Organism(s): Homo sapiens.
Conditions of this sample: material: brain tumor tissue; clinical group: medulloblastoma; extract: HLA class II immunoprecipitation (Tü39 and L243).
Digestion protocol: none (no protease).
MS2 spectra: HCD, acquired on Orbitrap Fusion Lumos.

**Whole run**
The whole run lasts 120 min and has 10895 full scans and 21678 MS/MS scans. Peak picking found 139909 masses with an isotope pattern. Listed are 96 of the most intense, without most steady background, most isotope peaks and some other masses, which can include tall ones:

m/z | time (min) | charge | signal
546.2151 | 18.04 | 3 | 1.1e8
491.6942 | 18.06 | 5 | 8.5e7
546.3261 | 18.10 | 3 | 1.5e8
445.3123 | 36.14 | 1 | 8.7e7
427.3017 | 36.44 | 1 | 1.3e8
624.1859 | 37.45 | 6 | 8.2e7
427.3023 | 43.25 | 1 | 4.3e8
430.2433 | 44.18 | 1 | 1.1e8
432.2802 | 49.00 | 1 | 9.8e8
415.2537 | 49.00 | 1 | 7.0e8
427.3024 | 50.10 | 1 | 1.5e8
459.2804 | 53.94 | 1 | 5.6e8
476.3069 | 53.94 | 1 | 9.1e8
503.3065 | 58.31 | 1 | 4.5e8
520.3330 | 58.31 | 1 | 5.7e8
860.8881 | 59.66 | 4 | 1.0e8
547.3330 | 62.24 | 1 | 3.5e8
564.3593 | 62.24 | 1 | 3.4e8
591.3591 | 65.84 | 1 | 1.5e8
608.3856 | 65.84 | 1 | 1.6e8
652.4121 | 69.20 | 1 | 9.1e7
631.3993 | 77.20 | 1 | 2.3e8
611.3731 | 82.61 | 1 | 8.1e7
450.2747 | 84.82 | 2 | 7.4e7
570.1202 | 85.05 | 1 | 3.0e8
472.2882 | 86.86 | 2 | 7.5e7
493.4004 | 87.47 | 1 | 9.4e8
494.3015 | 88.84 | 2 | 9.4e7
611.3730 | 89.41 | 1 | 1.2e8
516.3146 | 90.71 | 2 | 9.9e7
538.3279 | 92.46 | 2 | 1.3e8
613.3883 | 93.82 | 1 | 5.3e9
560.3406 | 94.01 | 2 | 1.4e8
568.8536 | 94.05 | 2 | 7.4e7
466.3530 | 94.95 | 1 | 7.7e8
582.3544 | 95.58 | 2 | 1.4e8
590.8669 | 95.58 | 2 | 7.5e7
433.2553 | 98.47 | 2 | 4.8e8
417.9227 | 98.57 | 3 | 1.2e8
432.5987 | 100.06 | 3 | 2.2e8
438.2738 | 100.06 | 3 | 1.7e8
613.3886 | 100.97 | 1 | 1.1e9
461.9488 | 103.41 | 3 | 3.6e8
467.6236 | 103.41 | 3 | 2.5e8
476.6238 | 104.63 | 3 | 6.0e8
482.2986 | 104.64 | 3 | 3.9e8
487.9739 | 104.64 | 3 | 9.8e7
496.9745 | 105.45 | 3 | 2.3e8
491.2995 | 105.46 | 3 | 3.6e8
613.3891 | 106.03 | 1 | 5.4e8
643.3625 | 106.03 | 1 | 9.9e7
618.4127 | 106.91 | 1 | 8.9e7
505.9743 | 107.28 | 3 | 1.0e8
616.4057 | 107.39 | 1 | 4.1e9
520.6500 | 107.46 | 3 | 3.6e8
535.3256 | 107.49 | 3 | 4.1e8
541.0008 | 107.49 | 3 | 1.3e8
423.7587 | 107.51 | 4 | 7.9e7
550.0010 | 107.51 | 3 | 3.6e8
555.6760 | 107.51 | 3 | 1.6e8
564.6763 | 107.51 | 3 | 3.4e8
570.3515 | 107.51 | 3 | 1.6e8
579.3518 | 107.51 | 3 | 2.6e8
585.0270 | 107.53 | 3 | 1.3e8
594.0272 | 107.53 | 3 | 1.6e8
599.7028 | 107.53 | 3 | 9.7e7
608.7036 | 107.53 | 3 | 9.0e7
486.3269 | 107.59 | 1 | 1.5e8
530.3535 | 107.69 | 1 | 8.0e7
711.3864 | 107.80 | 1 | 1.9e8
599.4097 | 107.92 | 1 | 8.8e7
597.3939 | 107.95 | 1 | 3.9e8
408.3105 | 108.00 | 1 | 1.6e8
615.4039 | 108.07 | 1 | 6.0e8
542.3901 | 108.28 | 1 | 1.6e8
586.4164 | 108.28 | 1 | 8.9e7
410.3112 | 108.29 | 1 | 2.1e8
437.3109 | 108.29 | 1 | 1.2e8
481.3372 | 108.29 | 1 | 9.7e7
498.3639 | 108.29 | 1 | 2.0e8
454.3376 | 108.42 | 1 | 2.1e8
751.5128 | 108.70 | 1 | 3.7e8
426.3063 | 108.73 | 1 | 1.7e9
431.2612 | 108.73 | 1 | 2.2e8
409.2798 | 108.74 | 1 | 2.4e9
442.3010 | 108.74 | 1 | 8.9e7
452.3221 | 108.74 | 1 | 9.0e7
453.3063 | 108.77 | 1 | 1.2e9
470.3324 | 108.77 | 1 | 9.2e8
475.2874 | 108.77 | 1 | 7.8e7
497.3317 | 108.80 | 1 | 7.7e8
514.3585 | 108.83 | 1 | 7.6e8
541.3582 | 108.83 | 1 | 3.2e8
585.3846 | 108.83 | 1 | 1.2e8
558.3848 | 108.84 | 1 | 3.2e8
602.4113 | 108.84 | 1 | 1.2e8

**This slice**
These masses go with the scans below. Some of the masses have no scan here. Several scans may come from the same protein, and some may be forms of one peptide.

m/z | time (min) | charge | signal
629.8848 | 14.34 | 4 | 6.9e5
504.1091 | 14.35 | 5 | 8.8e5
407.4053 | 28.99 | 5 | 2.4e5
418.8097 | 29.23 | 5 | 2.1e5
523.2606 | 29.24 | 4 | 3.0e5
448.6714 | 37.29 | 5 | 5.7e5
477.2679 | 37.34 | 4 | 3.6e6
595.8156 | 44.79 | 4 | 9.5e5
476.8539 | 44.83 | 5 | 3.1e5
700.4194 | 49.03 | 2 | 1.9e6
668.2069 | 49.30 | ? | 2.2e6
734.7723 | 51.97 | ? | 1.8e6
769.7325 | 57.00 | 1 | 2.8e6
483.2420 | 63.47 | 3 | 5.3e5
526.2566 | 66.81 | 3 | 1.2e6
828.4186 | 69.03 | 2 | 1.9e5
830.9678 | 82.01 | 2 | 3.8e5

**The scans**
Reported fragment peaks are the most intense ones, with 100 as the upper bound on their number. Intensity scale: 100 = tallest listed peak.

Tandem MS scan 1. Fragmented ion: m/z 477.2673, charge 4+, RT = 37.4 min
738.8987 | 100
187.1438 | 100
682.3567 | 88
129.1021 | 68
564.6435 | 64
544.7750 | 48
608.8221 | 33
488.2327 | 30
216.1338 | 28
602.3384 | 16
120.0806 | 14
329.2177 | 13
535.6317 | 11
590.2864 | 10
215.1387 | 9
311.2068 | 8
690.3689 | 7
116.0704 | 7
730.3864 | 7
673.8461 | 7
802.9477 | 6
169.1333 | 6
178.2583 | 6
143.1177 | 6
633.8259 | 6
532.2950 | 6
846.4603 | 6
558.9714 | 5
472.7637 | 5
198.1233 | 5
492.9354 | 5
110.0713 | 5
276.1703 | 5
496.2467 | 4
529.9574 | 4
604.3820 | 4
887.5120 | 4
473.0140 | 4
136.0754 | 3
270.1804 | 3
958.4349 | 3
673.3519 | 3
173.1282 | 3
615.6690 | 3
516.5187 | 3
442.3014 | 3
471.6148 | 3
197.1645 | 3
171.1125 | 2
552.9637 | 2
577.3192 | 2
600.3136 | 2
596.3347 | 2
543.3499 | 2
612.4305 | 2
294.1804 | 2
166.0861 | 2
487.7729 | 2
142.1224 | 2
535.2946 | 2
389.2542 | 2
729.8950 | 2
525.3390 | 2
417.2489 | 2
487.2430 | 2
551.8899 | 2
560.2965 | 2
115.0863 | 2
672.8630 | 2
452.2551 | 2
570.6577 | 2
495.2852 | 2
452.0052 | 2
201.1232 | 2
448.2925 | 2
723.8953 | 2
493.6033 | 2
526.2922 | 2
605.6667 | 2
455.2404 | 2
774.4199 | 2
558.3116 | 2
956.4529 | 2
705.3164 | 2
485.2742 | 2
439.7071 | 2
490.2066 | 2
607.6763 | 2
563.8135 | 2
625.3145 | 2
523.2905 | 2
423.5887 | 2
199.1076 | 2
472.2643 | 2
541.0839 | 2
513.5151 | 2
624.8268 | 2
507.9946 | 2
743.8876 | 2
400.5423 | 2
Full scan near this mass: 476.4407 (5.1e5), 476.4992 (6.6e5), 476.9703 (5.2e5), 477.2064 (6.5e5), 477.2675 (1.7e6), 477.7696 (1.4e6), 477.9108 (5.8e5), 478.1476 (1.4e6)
Top candidate: TLSKIFKLGGRDSRSGSP
Est. probability: 0.99
Other contenders: none
From: Myelin basic protein (MBP, P02686)
Annotated peaks:
116.0704 → y1
120.0806 → Imm-F
143.1177 → internal LG-CO
171.1125 → internal LG
173.1282 → internal LS-CO
187.1438 → a2
198.1233 → internal SK-H2O
201.1232 → internal LS
215.1387 → b2
216.1338 → internal SK
276.1703 → internal FK
311.2068 → b8(3+)
329.2177 → internal LSK
389.2542 → internal KIF
442.3014 → internal LSKI
452.0052 → y17(4+)
452.2551 → y17(4+) 13C
455.2404 → y13(3+)
472.7637 → precursor-H2O(4+)
473.0140 → precursor-NH3(4+)
488.2327 → y10(2+)
492.9354 → y14(3+)
525.3390 → b5-H2O
535.6317 → y15(3+)
543.3499 → b5
544.7750 → y11(2+)
564.6435 → y16(3+)
590.2864 → y6
600.3136 → y12-NH3(2+)
602.3384 → y17(3+)
608.8221 → y12(2+)
673.3519 → y13-H2O(2+)
673.8461 → y13-NH3(2+)
682.3567 → y13(2+)
705.3164 → y7
729.8950 → y14-H2O(2+)
730.3864 → y14-NH3(2+)
738.8987 → y14(2+)
802.9477 → y15(2+)
846.4603 → y16(2+)
958.4349 → y10-NH3

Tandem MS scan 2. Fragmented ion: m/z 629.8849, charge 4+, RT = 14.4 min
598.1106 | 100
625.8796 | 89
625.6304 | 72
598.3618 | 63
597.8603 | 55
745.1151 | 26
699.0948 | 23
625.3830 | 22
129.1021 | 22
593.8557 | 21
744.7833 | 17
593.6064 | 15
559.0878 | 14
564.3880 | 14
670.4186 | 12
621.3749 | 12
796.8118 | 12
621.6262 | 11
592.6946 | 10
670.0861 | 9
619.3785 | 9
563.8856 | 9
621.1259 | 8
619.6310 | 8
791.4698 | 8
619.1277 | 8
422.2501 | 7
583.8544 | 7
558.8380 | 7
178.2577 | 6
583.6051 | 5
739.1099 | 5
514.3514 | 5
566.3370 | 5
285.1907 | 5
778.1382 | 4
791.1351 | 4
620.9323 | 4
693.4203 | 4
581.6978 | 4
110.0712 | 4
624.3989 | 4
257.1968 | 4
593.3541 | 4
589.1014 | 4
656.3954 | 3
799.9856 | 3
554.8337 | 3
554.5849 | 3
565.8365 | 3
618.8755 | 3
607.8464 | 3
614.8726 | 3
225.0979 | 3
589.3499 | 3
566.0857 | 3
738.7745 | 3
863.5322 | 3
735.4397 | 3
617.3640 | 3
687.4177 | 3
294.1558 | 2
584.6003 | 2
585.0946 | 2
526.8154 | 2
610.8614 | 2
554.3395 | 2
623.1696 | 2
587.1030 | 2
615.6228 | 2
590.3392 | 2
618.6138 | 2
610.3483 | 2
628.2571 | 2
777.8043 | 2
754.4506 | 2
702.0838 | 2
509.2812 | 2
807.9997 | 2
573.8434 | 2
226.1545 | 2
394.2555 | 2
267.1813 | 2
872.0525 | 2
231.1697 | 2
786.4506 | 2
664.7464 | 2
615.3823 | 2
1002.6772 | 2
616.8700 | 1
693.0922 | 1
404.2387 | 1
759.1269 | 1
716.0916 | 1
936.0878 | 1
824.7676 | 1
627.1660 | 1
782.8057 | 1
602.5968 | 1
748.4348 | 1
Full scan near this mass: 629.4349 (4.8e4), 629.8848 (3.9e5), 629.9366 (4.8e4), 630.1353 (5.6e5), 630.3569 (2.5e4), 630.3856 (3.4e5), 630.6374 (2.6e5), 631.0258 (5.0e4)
Top candidate: KGVHSHKKKKIRTSPTFRRPK
Est. probability: 0.90
Other contenders: none
From: Large ribosomal subunit protein uL23 (RPL23A, P62750)
Annotated peaks:
110.0712 → Imm-H
129.1021 → y1-H2O
226.1545 → y2-H2O
257.1968 → a3
267.1813 → b3-H2O
285.1907 → b3
294.1558 → internal GVH
394.2555 → a4
404.2387 → b4-H2O
422.2501 → b4
509.2812 → b5
558.8380 → y18(4+)
559.0878 → y18(4+) 13C
581.6978 → y14(3+)
583.6051 → y19(4+)
583.8544 → y19(4+) 13C
597.8603 → y20(4+)
598.1106 → y20(4+) 13C
598.3618 → y20(4+) 13C2
624.3989 → y15(3+)
625.3830 → precursor-H2O(4+)
625.6304 → precursor-NH3(4+)
625.8796 → precursor-NH3(4+) 13C
670.0861 → y16(3+)
670.4186 → y16(3+) 13C
699.0948 → y17(3+)
735.4397 → y12-NH3(2+)
744.7833 → y18(3+)
745.1151 → y18(3+) 13C
777.8043 → y19(3+)
778.1382 → y19(3+) 13C
796.8118 → y20(3+)
799.9856 → b14-NH3(2+)
807.9997 → y13(2+)
863.5322 → y14-NH3(2+)
872.0525 → y14(2+)
936.0878 → y15(2+)

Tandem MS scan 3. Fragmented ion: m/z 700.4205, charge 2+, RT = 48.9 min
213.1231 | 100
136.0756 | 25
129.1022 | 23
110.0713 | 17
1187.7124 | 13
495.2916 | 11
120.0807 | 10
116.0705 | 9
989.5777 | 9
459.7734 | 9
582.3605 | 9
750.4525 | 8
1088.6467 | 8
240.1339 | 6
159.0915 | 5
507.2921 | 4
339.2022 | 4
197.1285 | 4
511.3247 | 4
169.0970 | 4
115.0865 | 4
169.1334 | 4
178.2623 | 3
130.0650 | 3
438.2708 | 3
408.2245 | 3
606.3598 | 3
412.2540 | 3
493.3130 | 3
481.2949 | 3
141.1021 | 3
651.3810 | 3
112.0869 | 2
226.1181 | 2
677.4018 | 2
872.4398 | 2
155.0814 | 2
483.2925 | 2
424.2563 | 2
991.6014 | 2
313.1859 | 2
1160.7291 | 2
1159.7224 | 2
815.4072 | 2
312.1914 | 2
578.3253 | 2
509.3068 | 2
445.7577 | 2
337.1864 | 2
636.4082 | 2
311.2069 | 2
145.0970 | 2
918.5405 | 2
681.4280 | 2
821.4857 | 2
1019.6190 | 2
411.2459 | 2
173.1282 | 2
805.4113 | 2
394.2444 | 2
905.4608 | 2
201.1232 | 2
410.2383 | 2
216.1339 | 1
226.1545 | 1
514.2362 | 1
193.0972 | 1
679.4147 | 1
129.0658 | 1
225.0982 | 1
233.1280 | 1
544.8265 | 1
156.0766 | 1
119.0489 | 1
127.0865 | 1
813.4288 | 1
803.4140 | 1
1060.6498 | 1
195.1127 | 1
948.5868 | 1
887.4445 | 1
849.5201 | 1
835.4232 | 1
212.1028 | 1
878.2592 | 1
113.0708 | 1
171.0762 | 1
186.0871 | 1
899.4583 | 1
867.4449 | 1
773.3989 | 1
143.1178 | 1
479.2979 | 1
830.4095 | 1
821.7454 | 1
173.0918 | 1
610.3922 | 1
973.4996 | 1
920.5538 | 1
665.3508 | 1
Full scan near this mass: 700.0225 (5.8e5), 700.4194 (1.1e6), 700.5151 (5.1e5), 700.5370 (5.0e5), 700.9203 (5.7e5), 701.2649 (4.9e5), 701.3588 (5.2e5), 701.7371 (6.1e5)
Top candidate: VPSKVAPAPAAVVPP
Est. probability: 0.99
Other contenders: none
From: Dihydrolipoyllysine-residue acetyltransferase component of pyruvate dehydrogenase complex, mitochondrial (DLAT, P10515)
Annotated peaks:
116.0705 → y1
141.1021 → internal AP-CO
169.0970 → internal AP
169.1334 → a2
195.1127 → y2-H2O
197.1285 → b2
213.1231 → y2
216.1339 → internal SK
240.1339 → internal APA
312.1914 → y3
313.1859 → internal PSK
337.1864 → internal APAP
339.2022 → internal VAPA
394.2444 → b4-H2O
408.2245 → internal PAPAA
412.2540 → b4
424.2563 → b9(2+)
438.2708 → internal PAAVV
459.7734 → b10(2+)
483.2925 → internal PSKVA
493.3130 → b5-H2O
495.2916 → b11(2+)
507.2921 → internal PAPAAV
511.3247 → b5
544.8265 → b12(2+)
582.3605 → b6
679.4147 → b7
750.4525 → b8
918.5405 → b10
989.5777 → b11
1060.6498 → a12
1088.6467 → b12
1159.7224 → a13
1160.7291 → a13 13C
1187.7124 → b13

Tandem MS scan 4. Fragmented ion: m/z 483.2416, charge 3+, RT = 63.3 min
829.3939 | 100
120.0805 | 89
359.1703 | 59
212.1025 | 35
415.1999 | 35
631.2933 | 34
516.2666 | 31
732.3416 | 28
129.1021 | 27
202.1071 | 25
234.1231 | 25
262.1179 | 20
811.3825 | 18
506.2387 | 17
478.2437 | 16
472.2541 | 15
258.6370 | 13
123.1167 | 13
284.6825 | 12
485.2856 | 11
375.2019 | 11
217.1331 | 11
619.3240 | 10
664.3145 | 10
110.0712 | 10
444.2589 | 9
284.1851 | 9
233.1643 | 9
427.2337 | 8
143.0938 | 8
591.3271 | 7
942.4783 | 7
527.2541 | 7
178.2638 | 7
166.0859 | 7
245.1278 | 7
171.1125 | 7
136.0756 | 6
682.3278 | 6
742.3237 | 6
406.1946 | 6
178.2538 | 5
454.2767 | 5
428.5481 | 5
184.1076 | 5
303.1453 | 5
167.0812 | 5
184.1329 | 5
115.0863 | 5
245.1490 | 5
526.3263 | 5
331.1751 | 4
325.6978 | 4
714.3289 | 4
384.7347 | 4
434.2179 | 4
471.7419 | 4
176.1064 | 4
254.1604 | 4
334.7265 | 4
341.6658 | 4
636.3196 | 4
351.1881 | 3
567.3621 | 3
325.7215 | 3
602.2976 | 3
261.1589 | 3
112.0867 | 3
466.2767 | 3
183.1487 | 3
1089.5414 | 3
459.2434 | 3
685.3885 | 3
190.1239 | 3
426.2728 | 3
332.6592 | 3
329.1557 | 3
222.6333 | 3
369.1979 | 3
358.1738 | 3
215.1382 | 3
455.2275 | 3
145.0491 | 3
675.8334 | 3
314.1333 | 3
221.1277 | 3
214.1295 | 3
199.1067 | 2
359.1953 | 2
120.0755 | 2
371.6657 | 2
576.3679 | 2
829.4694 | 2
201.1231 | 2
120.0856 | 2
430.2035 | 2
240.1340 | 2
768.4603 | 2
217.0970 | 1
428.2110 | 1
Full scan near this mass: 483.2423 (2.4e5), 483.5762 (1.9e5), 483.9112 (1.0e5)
Top candidate: FPNFIPTDGRHF
Est. probability: 0.98
Other contenders: none
From: Contactin-2 (CNTN2, Q02246)
Annotated peaks:
110.0712 → Imm-H
112.0867 → Imm-R-NH3
120.0805 → Imm-F
166.0859 → y1
171.1125 → internal PT-CO
184.1076 → internal PN-CO
199.1067 → internal PT
212.1025 → internal PN
214.1295 → internal GR
217.1331 → a2
233.1643 → internal FI-CO
234.1231 → internal NF-CO
245.1278 → b2
258.6370 → y4(2+)
261.1589 → internal FI
262.1179 → internal NF
303.1453 → y2
314.1333 → internal PTD
329.1557 → internal DGR
331.1751 → a3
351.1881 → internal GRH
359.1703 → b3
375.2019 → internal NFI
406.1946 → y7-H2O(2+)
415.1999 → y7(2+)
430.2035 → internal TDGR
434.2179 → y11(3+)
459.2434 → y3
471.7419 → y8(2+)
472.2541 → internal PNFI
478.2437 → a4
506.2387 → b4
516.2666 → y4
527.2541 → internal PTDGR
591.3271 → a5
602.2976 → y10(2+)
619.3240 → b5
631.2933 → y5
664.3145 → internal PTDGRH
714.3289 → y6-H2O
732.3416 → y6
811.3825 → y7-H2O
829.3939 → y7
942.4783 → y8
1089.5414 → y9

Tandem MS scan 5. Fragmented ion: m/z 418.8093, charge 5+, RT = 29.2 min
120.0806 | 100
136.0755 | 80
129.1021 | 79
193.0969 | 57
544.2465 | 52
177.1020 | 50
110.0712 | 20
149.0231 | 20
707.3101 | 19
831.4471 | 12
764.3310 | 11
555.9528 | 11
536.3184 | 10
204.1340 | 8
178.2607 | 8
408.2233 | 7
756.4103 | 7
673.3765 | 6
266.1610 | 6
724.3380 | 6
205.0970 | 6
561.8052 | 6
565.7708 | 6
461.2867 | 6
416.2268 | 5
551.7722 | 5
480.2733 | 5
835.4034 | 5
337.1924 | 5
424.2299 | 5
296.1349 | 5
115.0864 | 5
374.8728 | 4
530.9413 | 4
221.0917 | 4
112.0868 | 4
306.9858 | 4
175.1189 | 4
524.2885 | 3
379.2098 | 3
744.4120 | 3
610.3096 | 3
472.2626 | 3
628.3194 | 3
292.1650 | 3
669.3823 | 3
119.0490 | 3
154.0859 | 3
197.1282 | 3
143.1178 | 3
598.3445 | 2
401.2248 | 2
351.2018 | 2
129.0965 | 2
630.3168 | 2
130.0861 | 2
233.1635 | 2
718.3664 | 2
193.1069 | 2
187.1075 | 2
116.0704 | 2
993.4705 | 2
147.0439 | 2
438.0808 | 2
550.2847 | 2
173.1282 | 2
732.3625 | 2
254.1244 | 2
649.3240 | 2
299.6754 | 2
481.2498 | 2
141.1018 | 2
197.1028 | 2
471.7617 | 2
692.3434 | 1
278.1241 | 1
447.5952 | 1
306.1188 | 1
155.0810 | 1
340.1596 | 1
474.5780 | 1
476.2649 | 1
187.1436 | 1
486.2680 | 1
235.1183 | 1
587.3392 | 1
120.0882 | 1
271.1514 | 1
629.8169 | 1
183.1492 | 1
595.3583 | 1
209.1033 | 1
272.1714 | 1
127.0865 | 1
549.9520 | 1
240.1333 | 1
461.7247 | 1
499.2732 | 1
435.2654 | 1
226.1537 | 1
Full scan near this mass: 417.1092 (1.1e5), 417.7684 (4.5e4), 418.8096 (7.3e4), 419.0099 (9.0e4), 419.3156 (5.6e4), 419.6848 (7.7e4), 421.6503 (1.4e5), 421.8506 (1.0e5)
Top candidate: GFGYGGRASDYKSAHKGFKG
Est. probability: 0.99
Other contenders: none
From: Myelin basic protein (MBP, P02686)
Annotated peaks:
110.0712 → Imm-H
112.0868 → Imm-R-NH3
120.0806 → Imm-F
136.0755 → Imm-Y
177.1020 → a2
187.1075 → y2-NH3
193.0969 → internal GY-CO
204.1340 → y2
205.0970 → b2
209.1033 → internal AH
221.0917 → internal GY
266.1610 → internal HK
271.1514 → internal GGR
278.1241 → internal SAH-H2O
292.1650 → internal YK
296.1349 → internal SAH
337.1924 → y6(2+)
351.2018 → y3
374.8728 → y10(3+)
408.2233 → y4
416.2268 → y8(2+)
424.2299 → internal KSAH
461.2867 → internal KGFK
471.7617 → y9-NH3(2+)
480.2733 → y9(2+)
536.3184 → y5
555.9528 → y16(3+)
561.8052 → y10(2+)
610.3096 → y17(3+)
673.3765 → y6
744.4120 → y7
831.4471 → y8

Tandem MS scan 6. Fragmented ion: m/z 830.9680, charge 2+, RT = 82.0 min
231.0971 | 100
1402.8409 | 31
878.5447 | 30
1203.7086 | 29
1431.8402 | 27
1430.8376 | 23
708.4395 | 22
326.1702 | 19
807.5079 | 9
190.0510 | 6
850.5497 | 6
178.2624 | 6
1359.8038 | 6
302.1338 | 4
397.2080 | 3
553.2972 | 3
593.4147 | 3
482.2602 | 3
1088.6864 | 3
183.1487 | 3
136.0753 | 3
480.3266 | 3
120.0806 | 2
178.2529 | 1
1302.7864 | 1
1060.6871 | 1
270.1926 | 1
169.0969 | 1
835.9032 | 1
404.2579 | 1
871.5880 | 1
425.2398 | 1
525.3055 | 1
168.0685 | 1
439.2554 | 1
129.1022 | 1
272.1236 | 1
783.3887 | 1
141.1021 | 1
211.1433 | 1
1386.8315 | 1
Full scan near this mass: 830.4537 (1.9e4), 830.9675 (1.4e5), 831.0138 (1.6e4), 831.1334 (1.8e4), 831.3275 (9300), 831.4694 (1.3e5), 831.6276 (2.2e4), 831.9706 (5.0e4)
Top candidate: RLPIIDVAPLDVGAPD
Est. probability: 0.99
Other contenders: none
From: Collagen alpha-1(I) chain (COL1A1, P02452)
Annotated peaks:
141.1021 → internal AP-CO
169.0969 → internal AP
183.1487 → internal LP-CO
211.1433 → internal LP
231.0971 → y2
270.1926 → b2
272.1236 → internal DVG
302.1338 → y3
326.1702 → internal PLD
397.2080 → internal APLD
425.2398 → internal PLDV
439.2554 → internal PIID
480.3266 → b4
482.2602 → internal PLDVG
553.2972 → internal PLDVGA
593.4147 → b5
708.4395 → b6
783.3887 → y8
807.5079 → b7
850.5497 → a8
878.5447 → b8
1060.6871 → a10
1088.6864 → b10
1203.7086 → b11
1302.7864 → b12
1359.8038 → b13
1402.8409 → a14
1430.8376 → b14
1431.8402 → b14 13C

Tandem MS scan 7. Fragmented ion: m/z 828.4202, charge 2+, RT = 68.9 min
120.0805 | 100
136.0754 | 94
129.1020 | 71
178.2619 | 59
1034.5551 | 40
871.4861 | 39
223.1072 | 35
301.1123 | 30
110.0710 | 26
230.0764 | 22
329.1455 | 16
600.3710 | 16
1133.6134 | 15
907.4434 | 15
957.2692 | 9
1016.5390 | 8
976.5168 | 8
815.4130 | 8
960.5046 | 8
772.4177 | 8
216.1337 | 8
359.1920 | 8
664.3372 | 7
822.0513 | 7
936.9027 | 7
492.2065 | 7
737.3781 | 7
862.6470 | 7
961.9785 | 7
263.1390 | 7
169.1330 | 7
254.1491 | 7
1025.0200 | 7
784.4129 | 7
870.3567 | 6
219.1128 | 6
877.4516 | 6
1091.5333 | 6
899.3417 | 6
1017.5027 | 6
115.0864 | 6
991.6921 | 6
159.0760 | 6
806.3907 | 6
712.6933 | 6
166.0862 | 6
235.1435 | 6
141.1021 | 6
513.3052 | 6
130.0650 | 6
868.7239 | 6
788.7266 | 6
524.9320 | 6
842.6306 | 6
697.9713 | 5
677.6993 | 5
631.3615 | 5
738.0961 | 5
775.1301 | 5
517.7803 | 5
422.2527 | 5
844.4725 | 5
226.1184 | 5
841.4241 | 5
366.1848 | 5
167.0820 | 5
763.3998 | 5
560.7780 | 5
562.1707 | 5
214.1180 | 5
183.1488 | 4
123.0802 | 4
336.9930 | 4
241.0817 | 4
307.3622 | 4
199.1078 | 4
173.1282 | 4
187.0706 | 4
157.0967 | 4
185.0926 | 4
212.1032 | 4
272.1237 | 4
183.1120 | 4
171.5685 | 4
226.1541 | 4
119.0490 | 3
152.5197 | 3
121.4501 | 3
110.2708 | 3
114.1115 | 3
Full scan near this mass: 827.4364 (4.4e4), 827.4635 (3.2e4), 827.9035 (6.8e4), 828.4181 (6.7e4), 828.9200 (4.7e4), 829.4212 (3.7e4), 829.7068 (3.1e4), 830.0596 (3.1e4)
Top candidate: ASLSKLGDVYVNDAFG
Est. probability: 0.99
Other contenders: none
From: Phosphoglycerate kinase 1 (PGK1, P00558) (or a close relative)
Annotated peaks:
120.0805 → Imm-F
136.0754 → Imm-Y
159.0760 → b2
223.1072 → y2
254.1491 → b3-H2O
272.1237 → internal GDV
301.1123 → internal NDA
329.1455 → internal VND
359.1920 → b4
492.2065 → internal YVND
517.7803 → b10(2+)
600.3710 → b6
772.4177 → b8
871.4861 → b9
1016.5390 → b10-H2O
1034.5551 → b10
1133.6134 → b11

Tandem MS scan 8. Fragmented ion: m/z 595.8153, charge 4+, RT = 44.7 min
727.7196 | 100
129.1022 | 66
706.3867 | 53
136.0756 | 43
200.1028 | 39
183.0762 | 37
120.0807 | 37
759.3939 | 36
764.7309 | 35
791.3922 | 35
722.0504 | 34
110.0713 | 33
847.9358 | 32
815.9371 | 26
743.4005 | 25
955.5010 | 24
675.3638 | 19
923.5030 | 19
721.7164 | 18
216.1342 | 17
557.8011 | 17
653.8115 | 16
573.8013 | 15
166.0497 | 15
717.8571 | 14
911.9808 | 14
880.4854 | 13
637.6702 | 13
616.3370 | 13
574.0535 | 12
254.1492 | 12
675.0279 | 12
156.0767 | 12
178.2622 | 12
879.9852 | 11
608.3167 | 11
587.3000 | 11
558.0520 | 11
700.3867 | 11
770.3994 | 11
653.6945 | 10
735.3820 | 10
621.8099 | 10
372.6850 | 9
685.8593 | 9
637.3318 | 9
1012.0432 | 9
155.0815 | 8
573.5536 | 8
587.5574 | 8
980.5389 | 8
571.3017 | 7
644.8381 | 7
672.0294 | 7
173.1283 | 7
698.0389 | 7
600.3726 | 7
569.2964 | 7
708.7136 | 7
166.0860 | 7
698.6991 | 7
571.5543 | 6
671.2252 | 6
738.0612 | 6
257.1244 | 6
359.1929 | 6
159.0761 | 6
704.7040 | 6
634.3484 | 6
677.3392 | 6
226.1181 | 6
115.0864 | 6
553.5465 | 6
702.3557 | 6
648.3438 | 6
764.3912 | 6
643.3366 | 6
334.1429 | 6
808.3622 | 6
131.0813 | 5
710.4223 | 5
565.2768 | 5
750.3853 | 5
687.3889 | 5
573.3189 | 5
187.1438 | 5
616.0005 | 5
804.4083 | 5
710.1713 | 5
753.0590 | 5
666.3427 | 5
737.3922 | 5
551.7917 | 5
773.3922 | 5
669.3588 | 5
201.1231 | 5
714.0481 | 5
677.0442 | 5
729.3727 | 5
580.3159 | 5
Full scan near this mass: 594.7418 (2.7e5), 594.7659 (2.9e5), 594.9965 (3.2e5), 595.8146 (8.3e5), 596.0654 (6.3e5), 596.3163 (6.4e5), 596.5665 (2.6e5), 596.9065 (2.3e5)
Top candidate: AQGTLSKIFKLGGRDSRSGSPM[Oxidation]A
Est. probability: 0.98
Other contenders: none
From: Myelin basic protein (MBP, P02686)
Annotated peaks:
120.0807 → Imm-F
183.0762 → b2-NH3
200.1028 → b2
257.1244 → b3
334.1429 → y3
359.1929 → internal GTLS
608.3167 → y17(3+)
621.8099 → y13-CH4SO(2+)
637.3318 → y18(3+)
637.6702 → y18(3+) 13C
653.8115 → y13(2+)
669.3588 → b7-NH3
675.0279 → y19(3+)
675.3638 → y19(3+) 13C
685.8593 → y14-CH4SO(2+)
708.7136 → y20(3+)
717.8571 → y14(2+)
727.7196 → y21(3+)
759.3939 → y15-CH4SO(2+)
770.3994 → y22(3+)
791.3922 → y15(2+)
808.3622 → y8
815.9371 → y16-CH4SO(2+)
847.9358 → y16(2+)
879.9852 → y17-CH4SO(2+)
880.4854 → y17-CH4SO(2+) 13C
911.9808 → y17(2+)
923.5030 → y18-CH4SO(2+)
955.5010 → y18(2+)
980.5389 → b19(2+)
1012.0432 → y19(2+)

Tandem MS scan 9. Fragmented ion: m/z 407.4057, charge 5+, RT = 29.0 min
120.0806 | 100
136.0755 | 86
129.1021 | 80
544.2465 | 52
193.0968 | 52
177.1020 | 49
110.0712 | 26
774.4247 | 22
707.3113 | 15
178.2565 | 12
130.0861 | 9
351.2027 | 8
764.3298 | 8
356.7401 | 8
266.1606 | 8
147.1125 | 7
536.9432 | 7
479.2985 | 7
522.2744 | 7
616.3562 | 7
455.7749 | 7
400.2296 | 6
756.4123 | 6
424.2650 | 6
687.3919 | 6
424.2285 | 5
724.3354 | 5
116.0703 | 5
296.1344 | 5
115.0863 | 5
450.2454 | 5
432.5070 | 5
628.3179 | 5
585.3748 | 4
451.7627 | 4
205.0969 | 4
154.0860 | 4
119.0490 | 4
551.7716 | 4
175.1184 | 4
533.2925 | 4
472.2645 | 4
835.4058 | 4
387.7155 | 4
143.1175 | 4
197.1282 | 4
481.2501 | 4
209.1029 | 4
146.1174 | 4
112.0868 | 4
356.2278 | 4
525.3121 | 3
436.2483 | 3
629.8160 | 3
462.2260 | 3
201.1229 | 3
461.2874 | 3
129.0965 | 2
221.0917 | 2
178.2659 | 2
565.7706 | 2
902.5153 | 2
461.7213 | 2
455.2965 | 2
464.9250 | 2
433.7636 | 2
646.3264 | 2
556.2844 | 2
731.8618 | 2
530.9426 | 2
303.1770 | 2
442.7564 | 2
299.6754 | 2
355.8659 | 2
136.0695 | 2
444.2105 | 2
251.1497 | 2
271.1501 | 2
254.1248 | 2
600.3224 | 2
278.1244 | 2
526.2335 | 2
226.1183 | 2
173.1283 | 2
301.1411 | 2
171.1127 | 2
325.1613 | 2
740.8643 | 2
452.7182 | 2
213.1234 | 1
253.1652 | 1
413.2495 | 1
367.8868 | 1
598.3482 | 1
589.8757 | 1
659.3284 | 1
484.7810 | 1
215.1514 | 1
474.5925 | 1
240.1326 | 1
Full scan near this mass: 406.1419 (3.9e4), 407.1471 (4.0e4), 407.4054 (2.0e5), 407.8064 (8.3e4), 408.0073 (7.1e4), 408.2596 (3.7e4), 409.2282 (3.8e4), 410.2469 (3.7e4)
Compared with scan 5, this peptide measures about 57.02 Da lighter. The peaks in common include scan 5's b2. Shifted by that mass: that scan's y2 to 147.1125 (y1 here), y4 to 351.2027 (y3 here), y5 to 479.2985 (y4 here), y6 to 616.3562 (y5 here), y7 to 687.3919 (y6 here).
Top candidate: GFGYGGRASDYKSAHKGFK
Est. probability: 0.99
Other contenders: none
From: Myelin basic protein (MBP, P02686)
Annotated peaks:
110.0712 → Imm-H
112.0868 → Imm-R-NH3
120.0806 → Imm-F
129.1021 → y1-H2O
130.0861 → y1-NH3
136.0755 → Imm-Y
147.1125 → y1
177.1020 → a2
193.0968 → internal GY-CO
205.0969 → b2
209.1029 → internal AH
221.0917 → internal GY
266.1606 → internal HK
271.1501 → internal GGR
278.1244 → internal SAH-H2O
296.1344 → internal SAH
351.2027 → y3
355.8659 → y9(3+)
387.7155 → y7(2+)
424.2285 → internal KSAH
442.7564 → y8-H2O(2+)
451.7627 → y8(2+)
461.2874 → y4-H2O
479.2985 → y4
533.2925 → y9(2+)
536.9432 → y15(3+)
616.3562 → y5
659.3284 → y18(3+)
687.3919 → y6
756.4123 → y7-H2O
774.4247 → y7
902.5153 → y8

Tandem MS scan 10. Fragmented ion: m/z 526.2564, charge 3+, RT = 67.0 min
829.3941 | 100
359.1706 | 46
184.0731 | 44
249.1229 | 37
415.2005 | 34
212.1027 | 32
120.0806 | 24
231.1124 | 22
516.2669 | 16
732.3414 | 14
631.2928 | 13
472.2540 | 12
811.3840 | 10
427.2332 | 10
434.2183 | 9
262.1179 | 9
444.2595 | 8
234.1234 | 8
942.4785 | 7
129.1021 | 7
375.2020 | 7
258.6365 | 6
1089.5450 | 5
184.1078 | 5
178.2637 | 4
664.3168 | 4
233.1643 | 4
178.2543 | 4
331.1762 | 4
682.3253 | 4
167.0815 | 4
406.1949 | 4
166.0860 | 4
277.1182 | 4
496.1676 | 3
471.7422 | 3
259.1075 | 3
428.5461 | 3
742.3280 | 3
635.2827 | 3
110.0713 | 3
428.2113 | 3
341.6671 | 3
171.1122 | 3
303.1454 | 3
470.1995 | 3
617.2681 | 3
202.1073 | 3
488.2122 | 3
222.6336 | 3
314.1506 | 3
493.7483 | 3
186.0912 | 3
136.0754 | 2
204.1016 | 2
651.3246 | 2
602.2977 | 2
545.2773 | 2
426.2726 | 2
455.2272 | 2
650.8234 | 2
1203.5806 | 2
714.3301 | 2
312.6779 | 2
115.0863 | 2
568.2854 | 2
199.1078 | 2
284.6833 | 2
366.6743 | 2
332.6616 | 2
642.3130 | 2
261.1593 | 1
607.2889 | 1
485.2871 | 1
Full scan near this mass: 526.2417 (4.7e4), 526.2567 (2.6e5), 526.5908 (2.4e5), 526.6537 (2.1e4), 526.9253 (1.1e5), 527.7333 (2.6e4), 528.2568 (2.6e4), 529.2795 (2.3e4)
Compared with scan 4, this peptide measures about 129.04 Da heavier. The peaks in common include that scan's y6, y7, y7(2+), y8, y8(2+), y9, y10(2+) and y11(3+). Moved by the same mass: that scan's b3 to 488.2122 (b4 here), b4 to 635.2827 (b5 here).
Top candidate: EFPNFIPTDGRHF
Est. probability: 0.99
Other contenders: none
From: Contactin-2 (CNTN2, Q02246)
Annotated peaks:
110.0713 → Imm-H
120.0806 → Imm-F
166.0860 → y1
171.1122 → internal PT-CO
184.1078 → internal PN-CO
199.1078 → internal PT
212.1027 → internal PN
233.1643 → internal FI-CO
234.1234 → internal NF-CO
249.1229 → a2
258.6365 → y4(2+)
259.1075 → b2-H2O
261.1593 → internal FI
262.1179 → internal NF
277.1182 → b2
303.1454 → y2
359.1706 → internal FPN
366.6743 → y6(2+)
375.2020 → internal NFI
406.1949 → y7-H2O(2+)
415.2005 → y7(2+)
434.2183 → y11(3+)
470.1995 → b4-H2O
471.7422 → y8(2+)
472.2540 → internal PNFI
488.2122 → b4
516.2669 → y4
545.2773 → y9(2+)
602.2977 → y10(2+)
607.2889 → a5
617.2681 → b5-H2O
631.2928 → y5
635.2827 → b5
642.3130 → y11-NH3(2+)
650.8234 → y11(2+)
651.3246 → y11(2+) 13C
664.3168 → internal PTDGRH
714.3301 → y6-H2O
732.3414 → y6
811.3840 → y7-H2O
829.3941 → y7
942.4785 → y8
1089.5450 → y9
1203.5806 → y10

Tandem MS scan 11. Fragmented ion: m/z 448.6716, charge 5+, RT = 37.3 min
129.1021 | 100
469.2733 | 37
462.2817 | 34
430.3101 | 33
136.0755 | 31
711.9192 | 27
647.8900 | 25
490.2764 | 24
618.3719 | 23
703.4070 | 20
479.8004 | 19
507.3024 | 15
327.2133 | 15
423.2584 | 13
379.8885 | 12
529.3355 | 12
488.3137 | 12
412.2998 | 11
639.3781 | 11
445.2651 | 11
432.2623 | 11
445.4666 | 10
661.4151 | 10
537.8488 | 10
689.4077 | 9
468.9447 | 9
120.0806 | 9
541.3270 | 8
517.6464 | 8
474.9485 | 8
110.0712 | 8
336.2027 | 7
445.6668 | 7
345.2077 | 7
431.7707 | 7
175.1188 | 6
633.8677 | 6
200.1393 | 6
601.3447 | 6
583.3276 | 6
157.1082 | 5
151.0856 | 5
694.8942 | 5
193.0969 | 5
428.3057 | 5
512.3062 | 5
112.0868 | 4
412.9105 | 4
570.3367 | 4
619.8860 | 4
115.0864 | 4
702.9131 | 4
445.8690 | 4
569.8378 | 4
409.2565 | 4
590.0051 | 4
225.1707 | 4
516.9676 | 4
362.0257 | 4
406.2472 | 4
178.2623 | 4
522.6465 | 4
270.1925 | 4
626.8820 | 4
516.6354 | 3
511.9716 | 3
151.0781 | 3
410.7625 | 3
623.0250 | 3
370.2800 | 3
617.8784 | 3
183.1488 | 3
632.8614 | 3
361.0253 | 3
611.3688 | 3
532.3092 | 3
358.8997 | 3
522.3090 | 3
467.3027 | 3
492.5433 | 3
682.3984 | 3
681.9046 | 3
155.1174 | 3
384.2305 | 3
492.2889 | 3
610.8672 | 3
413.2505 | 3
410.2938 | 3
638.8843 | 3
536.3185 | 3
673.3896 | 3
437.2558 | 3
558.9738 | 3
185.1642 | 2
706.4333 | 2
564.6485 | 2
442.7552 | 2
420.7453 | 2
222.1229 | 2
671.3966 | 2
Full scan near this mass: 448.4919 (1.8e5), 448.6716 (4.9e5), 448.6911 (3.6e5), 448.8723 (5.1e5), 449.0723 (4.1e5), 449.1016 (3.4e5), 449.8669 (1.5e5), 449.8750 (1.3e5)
Top candidate: RLGYKAKQGYVIYRIRVR
Est. probability: 0.99
Other contenders: none
From: Large ribosomal subunit protein eL15 (RPL15, P61313)
Annotated peaks:
112.0868 → Imm-R-NH3
136.0755 → Imm-Y
157.1082 → y1-H2O
175.1188 → y1
200.1393 → internal KA
270.1925 → b2
327.2133 → b3
336.2027 → b6-H2O(2+)
345.2077 → b6(2+)
358.8997 → y8(3+)
409.2565 → b7(2+)
413.2505 → y9(3+)
423.2584 → y6-NH3(2+)
431.7707 → y6(2+)
432.2623 → y10(3+)
445.2651 → precursor-NH3(5+)
445.4666 → precursor-NH3(5+) 13C
445.6668 → precursor-NH3(5+) 13C2
445.8690 → precursor-NH3(5+) 13C3
462.2817 → a4
474.9485 → y11(3+)
479.8004 → y7-NH3(2+)
488.3137 → y7(2+)
490.2764 → b4
517.6464 → y12(3+)
529.3355 → y8-NH3(2+)
537.8488 → y8(2+)
541.3270 → y13(3+)
583.3276 → b10(2+)
601.3447 → b5-NH3
610.8672 → y9-NH3(2+)
611.3688 → y9-NH3(2+) 13C
618.3719 → b5
632.8614 → b11(2+)
639.3781 → y10-NH3(2+)
647.8900 → y10(2+)
661.4151 → a6
671.3966 → b6-H2O
689.4077 → b6
703.4070 → y11-NH3(2+)
711.9192 → y11(2+)

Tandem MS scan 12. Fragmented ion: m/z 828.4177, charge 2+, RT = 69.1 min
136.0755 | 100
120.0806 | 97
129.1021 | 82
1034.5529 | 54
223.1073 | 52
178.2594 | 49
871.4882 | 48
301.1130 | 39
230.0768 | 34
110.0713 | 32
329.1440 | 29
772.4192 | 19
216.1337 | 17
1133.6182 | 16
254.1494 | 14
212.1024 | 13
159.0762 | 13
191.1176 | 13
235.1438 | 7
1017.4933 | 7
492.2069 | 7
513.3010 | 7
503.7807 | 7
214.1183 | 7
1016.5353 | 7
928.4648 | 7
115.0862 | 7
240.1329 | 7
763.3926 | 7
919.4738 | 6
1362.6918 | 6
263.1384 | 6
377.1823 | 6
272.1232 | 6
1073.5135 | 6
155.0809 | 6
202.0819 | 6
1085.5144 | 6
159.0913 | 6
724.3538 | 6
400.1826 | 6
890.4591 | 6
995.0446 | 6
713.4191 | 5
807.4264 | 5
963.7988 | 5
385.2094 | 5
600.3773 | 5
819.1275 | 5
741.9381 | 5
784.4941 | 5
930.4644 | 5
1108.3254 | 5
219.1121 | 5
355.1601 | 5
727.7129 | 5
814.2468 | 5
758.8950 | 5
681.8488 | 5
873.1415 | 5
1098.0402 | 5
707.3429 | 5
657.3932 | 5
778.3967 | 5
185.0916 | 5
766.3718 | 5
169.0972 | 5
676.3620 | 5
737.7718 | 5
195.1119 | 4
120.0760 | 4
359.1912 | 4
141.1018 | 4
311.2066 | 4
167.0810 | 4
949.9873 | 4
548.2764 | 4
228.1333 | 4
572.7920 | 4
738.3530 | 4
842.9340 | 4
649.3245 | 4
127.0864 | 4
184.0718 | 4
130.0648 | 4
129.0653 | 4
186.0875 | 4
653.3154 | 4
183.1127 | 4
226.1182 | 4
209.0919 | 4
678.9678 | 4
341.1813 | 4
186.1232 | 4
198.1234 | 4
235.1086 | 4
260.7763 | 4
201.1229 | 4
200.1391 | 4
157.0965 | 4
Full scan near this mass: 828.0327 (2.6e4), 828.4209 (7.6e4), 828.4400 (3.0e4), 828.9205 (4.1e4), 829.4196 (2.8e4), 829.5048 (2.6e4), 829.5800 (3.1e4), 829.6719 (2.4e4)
Same precursor as scan 7 and at about the same time. Recurring here: scan 7's b2, b4, b6, b8, b9, b10, b11 and y2.
Top candidate: ASLSKLGDVYVNDAFG
Est. probability: 0.99
Other contenders: none
From: Phosphoglycerate kinase 1 (PGK1, P00558) (or a close relative)
Annotated peaks:
120.0806 → Imm-F
136.0755 → Imm-Y
159.0762 → b2
223.1073 → y2
254.1494 → b3-H2O
272.1232 → internal GDV
301.1130 → internal NDA
329.1440 → internal VND
341.1813 → b4-H2O
359.1912 → b4
377.1823 → internal YVN
385.2094 → internal LGDV
400.1826 → internal VNDA
492.2069 → internal YVND
600.3773 → b6
649.3245 → y12(2+)
657.3932 → b7
681.8488 → b13(2+)
772.4192 → b8
871.4882 → b9
1016.5353 → b10-H2O
1034.5529 → b10
1133.6182 → b11
1362.6918 → b13

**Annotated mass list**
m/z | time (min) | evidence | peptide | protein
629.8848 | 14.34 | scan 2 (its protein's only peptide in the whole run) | KGVHSHKKKKIRTSPTFRRPK | RPL23A (rests on one peptide)
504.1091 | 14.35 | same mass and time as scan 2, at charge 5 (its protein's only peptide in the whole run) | KGVHSHKKKKIRTSPTFRRPK | RPL23A (rests on one peptide)
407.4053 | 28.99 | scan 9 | GFGYGGRASDYKSAHKGFK | MBP
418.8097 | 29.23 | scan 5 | GFGYGGRASDYKSAHKGFKG | MBP
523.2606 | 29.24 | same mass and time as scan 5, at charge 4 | GFGYGGRASDYKSAHKGFKG | MBP
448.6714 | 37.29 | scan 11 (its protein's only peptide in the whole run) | RLGYKAKQGYVIYRIRVR | RPL15 (rests on one peptide)
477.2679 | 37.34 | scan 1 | TLSKIFKLGGRDSRSGSP | MBP
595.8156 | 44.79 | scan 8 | AQGTLSKIFKLGGRDSRSGSPM[Oxidation]A | MBP
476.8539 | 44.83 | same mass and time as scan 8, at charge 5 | AQGTLSKIFKLGGRDSRSGSPM[Oxidation]A | MBP
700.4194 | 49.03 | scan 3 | VPSKVAPAPAAVVPP | DLAT
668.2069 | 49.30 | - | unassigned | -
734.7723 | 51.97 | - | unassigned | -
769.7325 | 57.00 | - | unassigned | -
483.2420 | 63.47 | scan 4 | FPNFIPTDGRHF | CNTN2
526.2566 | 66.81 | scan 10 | EFPNFIPTDGRHF | CNTN2
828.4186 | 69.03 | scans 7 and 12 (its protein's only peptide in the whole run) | ASLSKLGDVYVNDAFG | PGK1 (or a close relative) (rests on one peptide)
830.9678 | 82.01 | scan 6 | RLPIIDVAPLDVGAPD | COL1A1

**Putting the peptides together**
- Scans 1, 5, 8 and 9: 4 peptides of Myelin basic protein (MBP, P02686). These scans cover residues 258-277 and 280-302 of its 304 residues.
- Scans 4 and 10: 2 peptides of Contactin-2 (CNTN2, Q02246). These scans cover residues 172-184 of its 1040 residues.